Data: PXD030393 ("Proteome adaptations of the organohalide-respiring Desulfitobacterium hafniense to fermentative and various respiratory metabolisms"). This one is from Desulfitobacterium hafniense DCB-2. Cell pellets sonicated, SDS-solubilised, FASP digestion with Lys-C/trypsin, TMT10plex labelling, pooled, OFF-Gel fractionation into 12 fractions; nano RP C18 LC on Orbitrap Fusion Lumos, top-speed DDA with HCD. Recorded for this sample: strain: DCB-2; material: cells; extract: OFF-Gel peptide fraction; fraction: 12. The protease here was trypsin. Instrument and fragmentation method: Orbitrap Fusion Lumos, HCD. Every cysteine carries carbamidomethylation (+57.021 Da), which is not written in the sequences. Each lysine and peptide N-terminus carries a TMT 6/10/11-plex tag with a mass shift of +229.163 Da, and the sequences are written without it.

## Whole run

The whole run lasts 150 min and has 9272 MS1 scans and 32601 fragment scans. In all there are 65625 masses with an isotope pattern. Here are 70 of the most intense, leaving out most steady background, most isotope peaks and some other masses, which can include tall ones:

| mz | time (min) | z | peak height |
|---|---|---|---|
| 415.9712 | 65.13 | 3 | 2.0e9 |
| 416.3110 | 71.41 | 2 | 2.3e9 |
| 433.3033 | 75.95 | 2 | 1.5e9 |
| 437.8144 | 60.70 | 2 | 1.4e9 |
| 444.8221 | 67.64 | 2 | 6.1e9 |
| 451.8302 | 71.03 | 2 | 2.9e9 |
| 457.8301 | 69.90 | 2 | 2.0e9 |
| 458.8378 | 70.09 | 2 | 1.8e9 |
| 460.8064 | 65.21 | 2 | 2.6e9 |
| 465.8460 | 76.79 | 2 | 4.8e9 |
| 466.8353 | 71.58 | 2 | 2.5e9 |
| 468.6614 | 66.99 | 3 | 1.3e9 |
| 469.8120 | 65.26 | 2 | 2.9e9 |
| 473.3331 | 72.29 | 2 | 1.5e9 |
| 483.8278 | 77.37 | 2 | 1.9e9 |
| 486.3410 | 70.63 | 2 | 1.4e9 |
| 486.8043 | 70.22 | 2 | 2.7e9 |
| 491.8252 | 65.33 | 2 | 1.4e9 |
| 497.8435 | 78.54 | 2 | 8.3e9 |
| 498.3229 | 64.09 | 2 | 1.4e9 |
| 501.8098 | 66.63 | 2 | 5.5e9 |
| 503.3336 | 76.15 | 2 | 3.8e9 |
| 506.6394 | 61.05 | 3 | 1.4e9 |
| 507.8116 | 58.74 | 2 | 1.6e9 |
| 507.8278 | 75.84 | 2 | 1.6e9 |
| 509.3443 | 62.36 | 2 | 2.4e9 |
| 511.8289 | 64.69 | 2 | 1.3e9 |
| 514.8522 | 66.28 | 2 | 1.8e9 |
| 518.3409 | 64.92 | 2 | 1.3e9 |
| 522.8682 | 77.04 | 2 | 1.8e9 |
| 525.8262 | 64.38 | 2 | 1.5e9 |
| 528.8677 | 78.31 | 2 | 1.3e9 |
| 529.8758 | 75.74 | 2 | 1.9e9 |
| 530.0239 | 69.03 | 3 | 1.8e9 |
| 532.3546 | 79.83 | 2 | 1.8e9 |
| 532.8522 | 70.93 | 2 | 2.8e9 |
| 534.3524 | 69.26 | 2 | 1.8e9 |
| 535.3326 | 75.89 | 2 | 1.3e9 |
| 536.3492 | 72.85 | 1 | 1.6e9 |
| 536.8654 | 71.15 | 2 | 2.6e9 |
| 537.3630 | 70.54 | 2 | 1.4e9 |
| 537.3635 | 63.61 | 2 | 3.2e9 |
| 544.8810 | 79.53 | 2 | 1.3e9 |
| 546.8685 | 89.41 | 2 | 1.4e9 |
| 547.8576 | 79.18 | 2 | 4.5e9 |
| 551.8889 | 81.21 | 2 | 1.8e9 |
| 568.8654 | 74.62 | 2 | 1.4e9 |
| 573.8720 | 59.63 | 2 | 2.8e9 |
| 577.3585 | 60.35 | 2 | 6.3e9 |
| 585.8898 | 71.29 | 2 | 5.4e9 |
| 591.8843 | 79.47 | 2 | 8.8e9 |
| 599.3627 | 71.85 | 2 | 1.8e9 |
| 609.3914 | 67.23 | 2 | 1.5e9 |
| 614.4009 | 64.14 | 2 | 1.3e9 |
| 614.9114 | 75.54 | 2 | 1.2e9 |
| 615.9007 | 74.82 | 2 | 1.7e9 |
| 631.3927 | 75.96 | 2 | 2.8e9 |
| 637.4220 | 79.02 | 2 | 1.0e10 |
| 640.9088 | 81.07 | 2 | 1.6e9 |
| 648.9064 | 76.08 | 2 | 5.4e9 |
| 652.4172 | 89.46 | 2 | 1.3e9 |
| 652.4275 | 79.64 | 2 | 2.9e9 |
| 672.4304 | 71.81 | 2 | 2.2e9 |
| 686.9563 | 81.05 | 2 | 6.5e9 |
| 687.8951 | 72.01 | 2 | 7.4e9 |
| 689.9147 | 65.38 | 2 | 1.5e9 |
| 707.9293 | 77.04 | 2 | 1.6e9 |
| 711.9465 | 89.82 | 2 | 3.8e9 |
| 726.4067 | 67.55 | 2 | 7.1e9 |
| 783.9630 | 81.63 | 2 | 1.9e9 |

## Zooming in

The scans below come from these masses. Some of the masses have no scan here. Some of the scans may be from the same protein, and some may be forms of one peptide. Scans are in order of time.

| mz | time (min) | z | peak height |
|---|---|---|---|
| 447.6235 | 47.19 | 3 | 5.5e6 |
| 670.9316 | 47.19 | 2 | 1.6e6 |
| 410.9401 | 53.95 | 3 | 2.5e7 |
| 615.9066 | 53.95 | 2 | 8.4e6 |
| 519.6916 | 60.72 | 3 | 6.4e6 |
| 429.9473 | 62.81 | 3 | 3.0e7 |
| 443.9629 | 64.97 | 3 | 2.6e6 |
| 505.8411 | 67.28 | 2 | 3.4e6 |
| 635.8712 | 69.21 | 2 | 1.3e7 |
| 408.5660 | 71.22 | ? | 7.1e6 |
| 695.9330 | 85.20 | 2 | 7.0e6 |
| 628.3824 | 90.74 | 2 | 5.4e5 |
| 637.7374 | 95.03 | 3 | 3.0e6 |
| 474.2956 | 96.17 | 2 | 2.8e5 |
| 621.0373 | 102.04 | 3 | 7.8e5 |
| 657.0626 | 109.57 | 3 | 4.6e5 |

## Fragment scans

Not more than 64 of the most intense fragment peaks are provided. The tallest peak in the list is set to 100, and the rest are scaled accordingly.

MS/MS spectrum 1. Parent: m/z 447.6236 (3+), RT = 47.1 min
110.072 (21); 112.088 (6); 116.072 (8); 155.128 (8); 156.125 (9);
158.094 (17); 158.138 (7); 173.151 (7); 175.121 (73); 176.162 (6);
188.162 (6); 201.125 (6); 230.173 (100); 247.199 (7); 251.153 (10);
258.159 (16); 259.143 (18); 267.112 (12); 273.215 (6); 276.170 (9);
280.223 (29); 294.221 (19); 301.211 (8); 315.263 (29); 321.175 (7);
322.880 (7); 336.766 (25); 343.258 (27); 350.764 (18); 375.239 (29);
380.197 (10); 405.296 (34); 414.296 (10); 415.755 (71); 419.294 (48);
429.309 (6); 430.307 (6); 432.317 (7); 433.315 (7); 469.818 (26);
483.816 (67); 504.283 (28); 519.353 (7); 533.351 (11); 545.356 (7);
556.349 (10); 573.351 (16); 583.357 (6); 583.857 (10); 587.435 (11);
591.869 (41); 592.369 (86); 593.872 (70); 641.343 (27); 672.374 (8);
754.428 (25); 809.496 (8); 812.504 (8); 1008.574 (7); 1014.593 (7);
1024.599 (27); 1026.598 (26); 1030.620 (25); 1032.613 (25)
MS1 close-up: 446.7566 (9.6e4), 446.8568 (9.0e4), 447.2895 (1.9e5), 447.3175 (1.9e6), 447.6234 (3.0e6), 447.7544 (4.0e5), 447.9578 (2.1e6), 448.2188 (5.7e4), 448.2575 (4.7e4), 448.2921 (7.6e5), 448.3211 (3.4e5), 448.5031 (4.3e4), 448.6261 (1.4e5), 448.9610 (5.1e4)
Peaks accounted for: 175.12 [y1]; 276.17 [y2]; 375.24 [y3]; 504.28 [y4]; 641.34 [y5]; 321.18 [y5++]; 754.43 [y6]; 587.44 [b1]; 294.22 [b1++]; 350.76 [b2++]; 419.29 [b3++]; 483.82 [b4++]; 533.35 [b5++]; 158.09 [y1-NH3]; 258.16 [y2-H2O]; 259.14 [y2-NH3]; 380.20 [int(LHE)]; 110.07 [Imm-H]; 112.09 [Imm-R-NH3]; 230.17 [tag ion]
Peptide: KLHEVTR (prob. 0.99)

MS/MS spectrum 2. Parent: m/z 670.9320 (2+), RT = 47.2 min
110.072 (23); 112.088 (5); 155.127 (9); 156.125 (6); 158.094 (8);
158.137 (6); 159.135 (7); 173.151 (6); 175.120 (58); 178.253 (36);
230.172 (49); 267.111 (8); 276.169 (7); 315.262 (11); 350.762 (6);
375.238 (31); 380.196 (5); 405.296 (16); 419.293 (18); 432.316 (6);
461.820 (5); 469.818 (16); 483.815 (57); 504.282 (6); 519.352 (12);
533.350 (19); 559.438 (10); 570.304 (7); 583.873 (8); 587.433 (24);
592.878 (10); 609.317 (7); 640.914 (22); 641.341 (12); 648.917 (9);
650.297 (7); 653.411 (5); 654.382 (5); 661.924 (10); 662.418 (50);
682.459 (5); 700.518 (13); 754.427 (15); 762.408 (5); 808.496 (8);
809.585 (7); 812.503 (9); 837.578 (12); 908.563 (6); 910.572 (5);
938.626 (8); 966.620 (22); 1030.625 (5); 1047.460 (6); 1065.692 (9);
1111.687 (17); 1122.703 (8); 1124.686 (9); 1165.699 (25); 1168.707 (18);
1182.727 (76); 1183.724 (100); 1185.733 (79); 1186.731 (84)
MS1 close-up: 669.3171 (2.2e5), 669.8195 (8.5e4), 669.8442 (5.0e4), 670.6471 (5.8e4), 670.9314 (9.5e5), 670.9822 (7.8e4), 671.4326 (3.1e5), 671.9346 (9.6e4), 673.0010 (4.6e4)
The same neutral mass as scan 1, in a different charge state and at about the same time. Recurring here: scan 1's b4++, b5++, y1, y2, y3, y4, y5 and y6.
Peaks accounted for: 175.12 [y1]; 276.17 [y2]; 375.24 [y3]; 504.28 [y4]; 641.34 [y5]; 754.43 [y6]; 587.43 [b1]; 700.52 [b2]; 837.58 [b3]; 966.62 [b4]; 483.82 [b4++]; 1065.69 [b5]; 533.35 [b5++]; 583.87 [b6++]; 158.09 [y1-NH3]; 559.44 [a1]; 809.59 [a3]; 938.63 [a4]; 661.92 [parent-H2O++]; 662.42 [parent-NH3++]; 380.20 [int(LHE)]; 110.07 [Imm-H]; 112.09 [Imm-R-NH3]; 230.17 [tag ion]
Peptide: KLHEVTR (prob. 0.99)

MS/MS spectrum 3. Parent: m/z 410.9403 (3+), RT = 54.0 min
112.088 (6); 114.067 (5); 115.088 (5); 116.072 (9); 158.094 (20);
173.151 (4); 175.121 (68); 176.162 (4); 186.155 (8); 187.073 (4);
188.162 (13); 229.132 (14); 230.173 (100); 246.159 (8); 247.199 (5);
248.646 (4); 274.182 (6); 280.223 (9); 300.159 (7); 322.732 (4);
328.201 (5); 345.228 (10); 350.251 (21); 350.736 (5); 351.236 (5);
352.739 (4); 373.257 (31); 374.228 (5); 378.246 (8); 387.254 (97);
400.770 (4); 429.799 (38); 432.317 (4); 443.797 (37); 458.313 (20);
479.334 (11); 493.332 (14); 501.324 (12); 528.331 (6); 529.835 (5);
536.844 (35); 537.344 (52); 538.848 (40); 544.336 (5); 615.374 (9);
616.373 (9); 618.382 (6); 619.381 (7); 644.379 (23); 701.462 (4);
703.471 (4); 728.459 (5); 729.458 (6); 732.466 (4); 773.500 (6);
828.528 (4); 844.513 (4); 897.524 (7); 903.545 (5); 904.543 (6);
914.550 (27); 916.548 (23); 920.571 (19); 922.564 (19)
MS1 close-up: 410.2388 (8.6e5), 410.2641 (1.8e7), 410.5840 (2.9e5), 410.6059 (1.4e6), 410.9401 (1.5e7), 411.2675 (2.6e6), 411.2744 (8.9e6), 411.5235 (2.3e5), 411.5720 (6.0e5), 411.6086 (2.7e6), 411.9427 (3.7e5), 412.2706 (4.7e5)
Peaks accounted for: 175.12 [y1]; 246.16 [y2]; 345.23 [y3]; 458.31 [y4]; 644.38 [y6]; 322.73 [b2++]; 773.50 [b3]; 387.25 [b3++]; 443.80 [b4++]; 493.33 [b5++]; 158.09 [y1-NH3]; 229.13 [y2-NH3]; 328.20 [y3-NH3]; 378.25 [b3-H2O++]; 300.16 [int(GEI)]; 112.09 [Imm-R-NH3]; 230.17 [tag ion]
Peptide: KGEIVAR (prob. 0.99)

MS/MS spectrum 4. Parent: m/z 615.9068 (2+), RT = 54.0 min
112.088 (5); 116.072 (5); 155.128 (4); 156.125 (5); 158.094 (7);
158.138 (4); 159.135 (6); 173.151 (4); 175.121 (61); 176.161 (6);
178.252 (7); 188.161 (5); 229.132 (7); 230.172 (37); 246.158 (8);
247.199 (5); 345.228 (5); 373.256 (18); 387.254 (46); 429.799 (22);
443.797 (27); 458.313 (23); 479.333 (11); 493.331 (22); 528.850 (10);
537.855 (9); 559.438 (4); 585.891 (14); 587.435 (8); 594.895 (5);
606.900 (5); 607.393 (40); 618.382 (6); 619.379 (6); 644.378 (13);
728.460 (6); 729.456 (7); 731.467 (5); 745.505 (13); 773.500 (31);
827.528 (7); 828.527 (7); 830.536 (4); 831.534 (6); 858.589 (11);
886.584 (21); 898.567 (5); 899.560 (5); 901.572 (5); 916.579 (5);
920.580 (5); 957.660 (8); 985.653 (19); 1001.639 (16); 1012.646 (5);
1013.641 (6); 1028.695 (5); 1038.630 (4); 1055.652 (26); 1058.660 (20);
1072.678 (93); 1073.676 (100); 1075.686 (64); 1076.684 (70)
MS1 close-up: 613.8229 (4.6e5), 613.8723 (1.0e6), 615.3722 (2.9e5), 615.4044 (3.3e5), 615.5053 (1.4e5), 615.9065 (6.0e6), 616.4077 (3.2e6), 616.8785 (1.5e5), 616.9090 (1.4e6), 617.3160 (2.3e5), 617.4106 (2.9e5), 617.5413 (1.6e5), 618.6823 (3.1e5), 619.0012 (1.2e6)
Same neutral mass as scan 3, at another charge and at about the same time. Recurring here: scan 3's b3, b4++, b5++, y1, y2, y3, y4 and y6.
Peaks accounted for: 175.12 [y1]; 246.16 [y2]; 345.23 [y3]; 458.31 [y4]; 644.38 [y6]; 587.44 [b1]; 773.50 [b3]; 886.58 [b4]; 443.80 [b4++]; 985.65 [b5]; 493.33 [b5++]; 528.85 [b6++]; 158.09 [y1-NH3]; 229.13 [y2-NH3]; 559.44 [a1]; 745.51 [a3]; 858.59 [a4]; 957.66 [a5]; 606.90 [parent-H2O++]; 607.39 [parent-NH3++]; 112.09 [Imm-R-NH3]; 230.17 [tag ion]
Peptide: KGEIVAR (prob. 0.95)

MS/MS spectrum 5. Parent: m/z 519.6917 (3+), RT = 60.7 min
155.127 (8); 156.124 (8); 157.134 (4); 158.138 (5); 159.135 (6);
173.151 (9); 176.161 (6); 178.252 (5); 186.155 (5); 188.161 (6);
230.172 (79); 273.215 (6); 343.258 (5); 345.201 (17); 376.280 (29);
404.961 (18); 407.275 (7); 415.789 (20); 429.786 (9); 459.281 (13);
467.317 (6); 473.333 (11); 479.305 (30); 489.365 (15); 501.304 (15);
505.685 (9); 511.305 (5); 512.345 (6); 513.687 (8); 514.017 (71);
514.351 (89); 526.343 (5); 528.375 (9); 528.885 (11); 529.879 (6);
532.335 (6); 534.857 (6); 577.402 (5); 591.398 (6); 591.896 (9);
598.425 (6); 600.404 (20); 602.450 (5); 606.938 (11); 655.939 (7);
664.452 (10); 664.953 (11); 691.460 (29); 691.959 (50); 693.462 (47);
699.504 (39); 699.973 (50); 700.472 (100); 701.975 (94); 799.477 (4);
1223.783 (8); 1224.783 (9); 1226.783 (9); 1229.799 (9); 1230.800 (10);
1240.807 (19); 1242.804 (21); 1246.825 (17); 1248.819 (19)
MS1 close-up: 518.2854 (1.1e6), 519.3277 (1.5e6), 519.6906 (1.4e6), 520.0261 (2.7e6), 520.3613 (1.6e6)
Peaks accounted for: 376.28 [y1]; 489.37 [y2]; 602.45 [y3]; 699.50 [y4]; 528.89 [y5++]; 606.94 [y6++]; 404.96 [y6+++]; 345.20 [b1]; 501.30 [b2]; 429.79 [b3++]; 534.86 [b5++]; 591.40 [b6++]; 598.43 [y6-NH3++]; 526.34 [b5-NH3++]; 513.69 [parent-H2O+++]; 514.02 [parent-NH3+++]; 230.17 [tag ion]; 514.35 [parent-NH3+++ isotope]; 591.90 [b6++ isotope]
Peptide: DRKPLLK (prob. 0.99)

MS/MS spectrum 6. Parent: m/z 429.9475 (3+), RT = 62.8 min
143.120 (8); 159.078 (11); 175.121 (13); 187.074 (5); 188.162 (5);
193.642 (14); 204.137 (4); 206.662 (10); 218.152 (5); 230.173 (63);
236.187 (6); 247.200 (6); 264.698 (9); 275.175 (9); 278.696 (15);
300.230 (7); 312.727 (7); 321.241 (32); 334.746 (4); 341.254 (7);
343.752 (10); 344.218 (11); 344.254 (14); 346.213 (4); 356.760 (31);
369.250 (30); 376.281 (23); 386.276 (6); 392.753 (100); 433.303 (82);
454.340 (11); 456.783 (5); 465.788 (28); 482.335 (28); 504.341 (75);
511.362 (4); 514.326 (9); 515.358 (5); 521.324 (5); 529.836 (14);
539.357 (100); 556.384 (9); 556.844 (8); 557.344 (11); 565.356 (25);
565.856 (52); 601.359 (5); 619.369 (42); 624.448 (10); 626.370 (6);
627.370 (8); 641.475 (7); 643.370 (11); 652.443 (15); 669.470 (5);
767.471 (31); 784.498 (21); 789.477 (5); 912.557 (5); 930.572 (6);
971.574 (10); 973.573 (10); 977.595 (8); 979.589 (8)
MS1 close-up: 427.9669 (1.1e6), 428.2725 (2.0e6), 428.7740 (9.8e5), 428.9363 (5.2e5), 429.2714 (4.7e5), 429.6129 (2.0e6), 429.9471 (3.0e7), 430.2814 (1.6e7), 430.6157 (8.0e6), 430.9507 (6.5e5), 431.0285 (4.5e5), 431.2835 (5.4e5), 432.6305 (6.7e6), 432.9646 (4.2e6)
Peaks accounted for: 376.28 [y1]; 433.30 [y2]; 504.34 [y3]; 619.37 [y4]; 789.48 [y6]; 386.28 [b1]; 193.64 [b1++]; 556.38 [b3]; 278.70 [b3++]; 669.47 [b4]; 784.50 [b5]; 392.75 [b5++]; 912.56 [b7]; 456.78 [b7++]; 601.36 [y4-H2O]; 482.34 [b2-NH3]; 539.36 [b3-NH3]; 652.44 [b4-NH3]; 767.47 [b5-NH3]; 641.48 [a4]; 159.08 [int(DA-CO)]; 187.07 [int(DA)]; 230.17 [tag ion]
Peptide: RLGIDAGK (prob. 0.99)

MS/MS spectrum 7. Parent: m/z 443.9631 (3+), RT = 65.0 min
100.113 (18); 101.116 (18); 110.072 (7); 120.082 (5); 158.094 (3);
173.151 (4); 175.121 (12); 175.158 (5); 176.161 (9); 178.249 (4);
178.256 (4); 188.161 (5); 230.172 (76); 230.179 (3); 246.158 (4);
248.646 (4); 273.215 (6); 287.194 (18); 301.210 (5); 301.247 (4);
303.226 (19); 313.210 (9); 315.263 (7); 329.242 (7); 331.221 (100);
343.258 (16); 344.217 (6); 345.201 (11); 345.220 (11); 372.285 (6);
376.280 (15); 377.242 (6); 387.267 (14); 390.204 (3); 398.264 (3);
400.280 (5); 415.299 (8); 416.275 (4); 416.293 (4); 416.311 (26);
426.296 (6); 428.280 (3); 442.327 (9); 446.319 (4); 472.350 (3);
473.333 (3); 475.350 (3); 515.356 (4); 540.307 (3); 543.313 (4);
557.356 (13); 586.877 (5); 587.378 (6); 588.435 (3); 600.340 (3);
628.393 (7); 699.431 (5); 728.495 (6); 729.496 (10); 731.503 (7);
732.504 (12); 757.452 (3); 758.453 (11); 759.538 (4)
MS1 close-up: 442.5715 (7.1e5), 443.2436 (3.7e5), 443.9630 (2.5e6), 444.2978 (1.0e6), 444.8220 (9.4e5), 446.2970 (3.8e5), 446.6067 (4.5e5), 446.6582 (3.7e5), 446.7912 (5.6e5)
Peaks accounted for: 175.12 [y1]; 387.27 [y5++]; 343.26 [b1]; 442.33 [b2]; 557.36 [b3]; 628.39 [b4]; 699.43 [b5]; 158.09 [y1-NH3]; 515.36 [y2-NH3]; 315.26 [a1]; 230.17 [tag ion]
Peptide: IVDAAVKR (prob. 0.90)

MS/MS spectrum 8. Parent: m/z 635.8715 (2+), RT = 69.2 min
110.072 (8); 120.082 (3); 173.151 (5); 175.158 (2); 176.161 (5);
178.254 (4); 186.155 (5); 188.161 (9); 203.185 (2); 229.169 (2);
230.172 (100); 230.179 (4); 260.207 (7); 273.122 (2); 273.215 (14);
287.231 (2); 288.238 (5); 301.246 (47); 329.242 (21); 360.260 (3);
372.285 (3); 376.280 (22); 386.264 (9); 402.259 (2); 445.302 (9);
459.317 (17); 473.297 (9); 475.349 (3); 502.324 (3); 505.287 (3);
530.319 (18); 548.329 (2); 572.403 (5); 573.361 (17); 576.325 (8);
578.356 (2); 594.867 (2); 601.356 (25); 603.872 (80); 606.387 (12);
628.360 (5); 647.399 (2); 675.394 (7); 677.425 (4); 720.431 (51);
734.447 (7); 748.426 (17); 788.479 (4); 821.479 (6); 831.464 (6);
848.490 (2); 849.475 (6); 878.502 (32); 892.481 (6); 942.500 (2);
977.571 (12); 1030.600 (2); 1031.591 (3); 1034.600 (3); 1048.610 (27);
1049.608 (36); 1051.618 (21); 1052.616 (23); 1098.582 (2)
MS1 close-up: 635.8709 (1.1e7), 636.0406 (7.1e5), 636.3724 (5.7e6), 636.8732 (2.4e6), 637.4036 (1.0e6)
Peaks accounted for: 376.28 [y1]; 942.50 [y7]; 329.24 [b1]; 386.26 [b2]; 473.30 [b3]; 530.32 [b4]; 601.36 [b5]; 748.43 [b6]; 459.32 [y2-CH4SO]; 606.39 [y3-CH4SO]; 677.43 [y4-CH4SO]; 734.45 [y5-CH4SO]; 821.48 [y6-CH4SO]; 878.50 [y7-CH4SO]; 831.46 [b7-CH4SO]; 301.25 [a1]; 445.30 [a3]; 502.32 [a4]; 573.36 [a5]; 720.43 [a6]; 603.87 [parent-CH4SO++]; 273.12 [int(GSGA)]; 120.08 [Imm-F]; 230.17 [tag ion]
Peptide: VGSGAFM[+15.9949]K (prob. 0.99)

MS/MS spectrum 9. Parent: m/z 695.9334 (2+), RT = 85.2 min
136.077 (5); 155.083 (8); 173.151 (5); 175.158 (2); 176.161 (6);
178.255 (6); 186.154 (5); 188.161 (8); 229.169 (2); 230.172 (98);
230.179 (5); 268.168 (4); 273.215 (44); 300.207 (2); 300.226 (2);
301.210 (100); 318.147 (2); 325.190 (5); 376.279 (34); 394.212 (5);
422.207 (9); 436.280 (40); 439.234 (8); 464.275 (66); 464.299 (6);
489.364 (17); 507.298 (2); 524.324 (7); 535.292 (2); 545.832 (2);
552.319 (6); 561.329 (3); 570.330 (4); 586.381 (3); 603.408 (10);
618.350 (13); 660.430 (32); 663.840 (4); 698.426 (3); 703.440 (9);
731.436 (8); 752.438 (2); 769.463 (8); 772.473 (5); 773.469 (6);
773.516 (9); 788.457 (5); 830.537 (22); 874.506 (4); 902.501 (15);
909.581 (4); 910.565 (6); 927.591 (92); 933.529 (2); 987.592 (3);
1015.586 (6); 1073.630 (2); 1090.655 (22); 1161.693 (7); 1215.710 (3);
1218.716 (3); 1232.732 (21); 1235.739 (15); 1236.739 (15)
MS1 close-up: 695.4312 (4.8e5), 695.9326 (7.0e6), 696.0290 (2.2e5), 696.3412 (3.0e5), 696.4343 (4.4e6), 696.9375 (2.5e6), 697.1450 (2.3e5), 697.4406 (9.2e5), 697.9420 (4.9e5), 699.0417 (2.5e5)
Peaks accounted for: 376.28 [y1]; 489.36 [y2]; 603.41 [y3]; 660.43 [y4]; 773.52 [y5]; 830.54 [y6]; 927.59 [y7]; 464.30 [y7++]; 1090.66 [y8]; 545.83 [y8++]; 301.21 [b1]; 464.28 [b2]; 561.33 [b3]; 618.35 [b4]; 731.44 [b5]; 788.46 [b6]; 902.50 [b7]; 1015.59 [b8]; 586.38 [y3-NH3]; 910.57 [y7-NH3]; 1073.63 [y8-NH3]; 273.22 [a1]; 436.28 [a2]; 703.44 [a5]; 874.51 [a7]; 987.59 [a8]; 155.08 [int(PG)]; 268.17 [int(PGL)]; 318.15 [int(YPG)]; 325.19 [int(PGLG)]; 439.23 [int(PGLGN)]; 552.32 [int(PGLGNL)]; 136.08 [Imm-Y]; 230.17 [tag ion]
Peptide: AYPGLGNLK (prob. 0.99)

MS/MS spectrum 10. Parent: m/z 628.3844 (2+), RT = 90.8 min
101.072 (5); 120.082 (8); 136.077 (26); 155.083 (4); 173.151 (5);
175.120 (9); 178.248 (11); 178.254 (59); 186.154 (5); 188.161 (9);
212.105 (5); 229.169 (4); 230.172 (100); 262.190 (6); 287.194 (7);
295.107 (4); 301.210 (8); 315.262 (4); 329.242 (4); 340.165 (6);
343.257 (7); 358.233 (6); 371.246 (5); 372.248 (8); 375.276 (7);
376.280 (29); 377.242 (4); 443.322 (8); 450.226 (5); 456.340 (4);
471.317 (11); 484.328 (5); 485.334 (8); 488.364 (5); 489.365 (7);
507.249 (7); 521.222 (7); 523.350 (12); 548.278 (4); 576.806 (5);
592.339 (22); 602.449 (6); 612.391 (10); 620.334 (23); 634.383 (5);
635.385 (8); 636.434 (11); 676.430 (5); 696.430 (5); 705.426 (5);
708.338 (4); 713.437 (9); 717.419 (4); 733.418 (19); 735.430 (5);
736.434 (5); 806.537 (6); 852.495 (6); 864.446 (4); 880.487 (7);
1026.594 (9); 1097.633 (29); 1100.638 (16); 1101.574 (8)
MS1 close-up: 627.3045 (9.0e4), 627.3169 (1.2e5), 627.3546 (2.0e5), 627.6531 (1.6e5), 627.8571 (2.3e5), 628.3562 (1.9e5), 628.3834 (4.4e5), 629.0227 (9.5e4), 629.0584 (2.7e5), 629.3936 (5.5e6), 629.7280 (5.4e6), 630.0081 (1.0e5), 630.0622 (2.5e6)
Peaks accounted for: 376.28 [y1]; 523.35 [y2]; 636.43 [y3]; 806.54 [y5]; 287.19 [b1]; 450.23 [b2]; 507.25 [b3]; 620.33 [b4]; 733.42 [b5]; 880.49 [b6]; 592.34 [a4]; 705.43 [a5]; 852.50 [a6]; 120.08 [Imm-F]; 230.17 [tag ion]
Peptide: GM[+31.9898]GLLFK (prob. 0.90)

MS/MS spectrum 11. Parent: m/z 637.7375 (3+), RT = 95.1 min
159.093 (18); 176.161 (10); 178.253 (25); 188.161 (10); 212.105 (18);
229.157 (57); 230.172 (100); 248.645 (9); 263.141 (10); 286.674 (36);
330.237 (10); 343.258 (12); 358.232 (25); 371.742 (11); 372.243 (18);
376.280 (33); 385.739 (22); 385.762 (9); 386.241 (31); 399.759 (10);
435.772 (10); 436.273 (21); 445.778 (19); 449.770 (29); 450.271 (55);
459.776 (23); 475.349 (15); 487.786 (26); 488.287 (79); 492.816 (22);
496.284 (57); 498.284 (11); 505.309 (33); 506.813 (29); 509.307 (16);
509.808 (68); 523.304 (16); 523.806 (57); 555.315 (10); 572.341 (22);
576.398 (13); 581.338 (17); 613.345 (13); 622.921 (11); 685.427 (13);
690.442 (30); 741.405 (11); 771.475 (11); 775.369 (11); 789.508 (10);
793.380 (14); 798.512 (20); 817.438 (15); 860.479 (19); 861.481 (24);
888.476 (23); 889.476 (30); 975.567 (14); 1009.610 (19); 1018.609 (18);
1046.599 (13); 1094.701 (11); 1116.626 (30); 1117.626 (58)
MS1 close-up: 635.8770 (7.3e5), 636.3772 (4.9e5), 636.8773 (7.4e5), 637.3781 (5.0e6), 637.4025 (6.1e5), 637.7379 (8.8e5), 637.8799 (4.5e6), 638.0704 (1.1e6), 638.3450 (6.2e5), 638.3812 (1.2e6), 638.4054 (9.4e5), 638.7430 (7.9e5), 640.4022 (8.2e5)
Peaks accounted for: 376.28 [y1]; 475.35 [y2]; 576.40 [y3]; 690.44 [y4]; 789.51 [y5]; 572.34 [b3]; 286.67 [b3++]; 685.43 [b4]; 798.51 [b5]; 399.76 [b5++]; 1009.61 [b7]; 505.31 [b7++]; 555.32 [b3-NH3]; 230.17 [tag ion]
Peptide: RADLIPNLVNTVK (prob. 0.99)

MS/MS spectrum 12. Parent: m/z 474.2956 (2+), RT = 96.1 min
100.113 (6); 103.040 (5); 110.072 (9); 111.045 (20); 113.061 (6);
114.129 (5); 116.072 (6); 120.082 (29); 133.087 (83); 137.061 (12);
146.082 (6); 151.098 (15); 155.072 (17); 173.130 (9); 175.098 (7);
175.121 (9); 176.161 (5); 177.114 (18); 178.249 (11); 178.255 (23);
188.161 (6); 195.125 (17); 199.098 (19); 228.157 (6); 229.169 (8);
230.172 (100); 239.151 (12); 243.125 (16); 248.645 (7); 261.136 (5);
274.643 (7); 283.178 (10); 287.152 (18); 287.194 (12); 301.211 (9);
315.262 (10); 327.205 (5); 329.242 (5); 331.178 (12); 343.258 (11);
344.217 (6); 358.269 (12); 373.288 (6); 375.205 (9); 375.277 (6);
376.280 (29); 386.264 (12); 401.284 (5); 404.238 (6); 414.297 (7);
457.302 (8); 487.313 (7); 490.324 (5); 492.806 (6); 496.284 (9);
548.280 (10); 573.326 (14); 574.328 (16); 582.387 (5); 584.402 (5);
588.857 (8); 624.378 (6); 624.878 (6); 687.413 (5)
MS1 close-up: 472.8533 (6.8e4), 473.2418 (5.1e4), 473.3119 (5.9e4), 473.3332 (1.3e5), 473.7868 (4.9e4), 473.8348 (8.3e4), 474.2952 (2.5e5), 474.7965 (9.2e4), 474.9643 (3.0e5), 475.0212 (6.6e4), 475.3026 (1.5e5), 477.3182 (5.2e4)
Peaks accounted for: -
Peptide: not identified

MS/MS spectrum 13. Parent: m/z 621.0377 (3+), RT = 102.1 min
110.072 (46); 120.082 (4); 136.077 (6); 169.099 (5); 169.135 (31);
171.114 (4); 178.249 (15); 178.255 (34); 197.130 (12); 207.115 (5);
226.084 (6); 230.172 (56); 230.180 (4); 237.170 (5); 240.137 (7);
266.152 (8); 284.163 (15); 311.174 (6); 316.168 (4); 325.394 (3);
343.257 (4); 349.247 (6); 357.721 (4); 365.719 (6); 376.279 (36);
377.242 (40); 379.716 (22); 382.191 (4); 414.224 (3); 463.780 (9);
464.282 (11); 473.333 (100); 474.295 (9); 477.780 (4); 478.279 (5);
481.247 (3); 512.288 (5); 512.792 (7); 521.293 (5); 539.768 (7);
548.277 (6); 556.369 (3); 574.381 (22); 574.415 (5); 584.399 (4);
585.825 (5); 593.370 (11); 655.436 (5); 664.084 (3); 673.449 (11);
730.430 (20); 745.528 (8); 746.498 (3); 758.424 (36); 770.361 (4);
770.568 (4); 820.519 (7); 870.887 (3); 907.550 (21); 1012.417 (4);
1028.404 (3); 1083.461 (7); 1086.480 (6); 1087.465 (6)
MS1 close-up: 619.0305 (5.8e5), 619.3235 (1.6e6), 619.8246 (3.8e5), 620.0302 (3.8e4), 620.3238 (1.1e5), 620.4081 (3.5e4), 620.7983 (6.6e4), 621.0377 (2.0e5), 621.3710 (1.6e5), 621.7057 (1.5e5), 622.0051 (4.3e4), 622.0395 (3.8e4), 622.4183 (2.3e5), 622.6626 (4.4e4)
Peaks accounted for: 376.28 [y1]; 473.33 [y2]; 237.17 [y2++]; 574.38 [y3]; 673.45 [y4]; 820.52 [y5]; 907.55 [y6]; 377.24 [b1]; 474.30 [b2]; 758.42 [b4]; 379.72 [b4++]; 477.78 [b6++]; 521.29 [b7++]; 556.37 [y3-H2O]; 655.44 [y4-H2O]; 512.29 [b7-H2O++]; 585.83 [b8-H2O++]; 349.25 [a1]; 593.37 [a3]; 730.43 [a4]; 169.14 [int(PV-CO)]; 197.13 [int(PV)]; 266.15 [int(PVS-H2O)]; 284.16 [int(PVS)]; 382.19 [int(PFH)]; 110.07 [Imm-H]; 120.08 [Imm-F]; 230.17 [tag ion]
Peptide: FPFHPVSFVTPK (prob. 0.99)

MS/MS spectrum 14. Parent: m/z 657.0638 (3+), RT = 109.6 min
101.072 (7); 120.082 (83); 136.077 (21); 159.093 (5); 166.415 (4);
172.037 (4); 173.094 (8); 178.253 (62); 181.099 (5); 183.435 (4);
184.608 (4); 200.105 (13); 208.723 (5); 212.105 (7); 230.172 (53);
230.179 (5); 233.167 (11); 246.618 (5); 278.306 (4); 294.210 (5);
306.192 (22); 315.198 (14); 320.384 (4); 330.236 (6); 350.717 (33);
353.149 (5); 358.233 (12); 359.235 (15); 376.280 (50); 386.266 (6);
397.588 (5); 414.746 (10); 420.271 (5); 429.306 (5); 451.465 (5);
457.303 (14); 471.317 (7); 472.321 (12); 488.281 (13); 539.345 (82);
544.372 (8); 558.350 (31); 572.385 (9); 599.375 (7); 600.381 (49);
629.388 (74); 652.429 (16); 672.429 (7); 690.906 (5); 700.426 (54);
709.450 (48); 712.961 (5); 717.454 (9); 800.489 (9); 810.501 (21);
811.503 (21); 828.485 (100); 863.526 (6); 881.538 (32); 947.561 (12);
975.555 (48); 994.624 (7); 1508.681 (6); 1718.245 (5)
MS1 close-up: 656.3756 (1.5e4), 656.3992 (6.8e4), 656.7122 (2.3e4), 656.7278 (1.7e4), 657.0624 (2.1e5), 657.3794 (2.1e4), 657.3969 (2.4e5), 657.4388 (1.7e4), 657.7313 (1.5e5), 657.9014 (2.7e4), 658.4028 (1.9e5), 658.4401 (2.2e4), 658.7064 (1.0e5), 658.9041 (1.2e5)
Peaks accounted for: 376.28 [y1]; 539.35 [y2]; 652.43 [y3]; 709.45 [y4]; 810.50 [y5]; 881.54 [y6]; 994.62 [y7]; 386.27 [b2]; 457.30 [b3]; 558.35 [b4]; 629.39 [b5]; 700.43 [b6]; 828.49 [b7]; 975.56 [b8]; 863.53 [y6-H2O]; 429.31 [a3]; 672.43 [a6]; 800.49 [a7]; 947.56 [a8]; 173.09 [int(AT)]; 200.11 [int(AQ)]; 101.07 [Imm-Q]; 120.08 [Imm-F]; 136.08 [Imm-Y]; 230.17 [tag ion]; 811.50 [y5 isotope]
Peptide: GVATAAQFIATGIYK (prob. 0.99)

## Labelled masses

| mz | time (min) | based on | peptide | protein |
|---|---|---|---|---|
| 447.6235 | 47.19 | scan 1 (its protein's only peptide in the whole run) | KLHEVTR | Uncharacterized protein (B8FY66) (rests on one peptide) |
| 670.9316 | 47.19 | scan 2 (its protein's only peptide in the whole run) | KLHEVTR | Uncharacterized protein (B8FY66) (rests on one peptide) |
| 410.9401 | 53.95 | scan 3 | KGEIVAR | ispG |
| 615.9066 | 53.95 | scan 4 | KGEIVAR | ispG |
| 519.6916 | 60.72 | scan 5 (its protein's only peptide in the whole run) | DRKPLLK | Mycofactocin maturase MftC (B8G2M0) (rests on one peptide) |
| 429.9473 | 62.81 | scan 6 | RLGIDAGK | fabH |
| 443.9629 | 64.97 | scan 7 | IVDAAVKR | fabH |
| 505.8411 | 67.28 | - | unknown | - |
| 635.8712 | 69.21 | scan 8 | VGSGAFM[+15.9949]K | Pyrimidine-nucleoside phosphorylase (B8FPN3) |
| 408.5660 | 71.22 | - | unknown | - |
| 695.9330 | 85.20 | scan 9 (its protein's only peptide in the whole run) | AYPGLGNLK | DUF2007 domain-containing protein (B8FXB8) (rests on one peptide) |
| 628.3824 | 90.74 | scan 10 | GM[+31.9898]GLLFK | ispG |
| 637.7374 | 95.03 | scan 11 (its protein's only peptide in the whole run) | RADLIPNLVNTVK | LemA family protein (B8FX51) (rests on one peptide) |
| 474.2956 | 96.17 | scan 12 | unknown | - |
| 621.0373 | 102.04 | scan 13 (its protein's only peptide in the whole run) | FPFHPVSFVTPK | Transcriptional regulator, CdaR (B8FUW6) (rests on one peptide) |
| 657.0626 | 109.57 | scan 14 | GVATAAQFIATGIYK | fabH |

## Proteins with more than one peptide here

- Scans 3, 4 and 10: 2 peptides of 4-hydroxy-3-methylbut-2-en-1-yl diphosphate synthase (flavodoxin) (ispG, B8FR29). These scans cover residues 322-335 of its 364 residues.
- Scans 6, 7 and 14: 3 peptides of Beta-ketoacyl-[acyl-carrier-protein] synthase III (fabH, B8FRS6). These scans cover residues 119-133 and 259-273 of its 331 residues.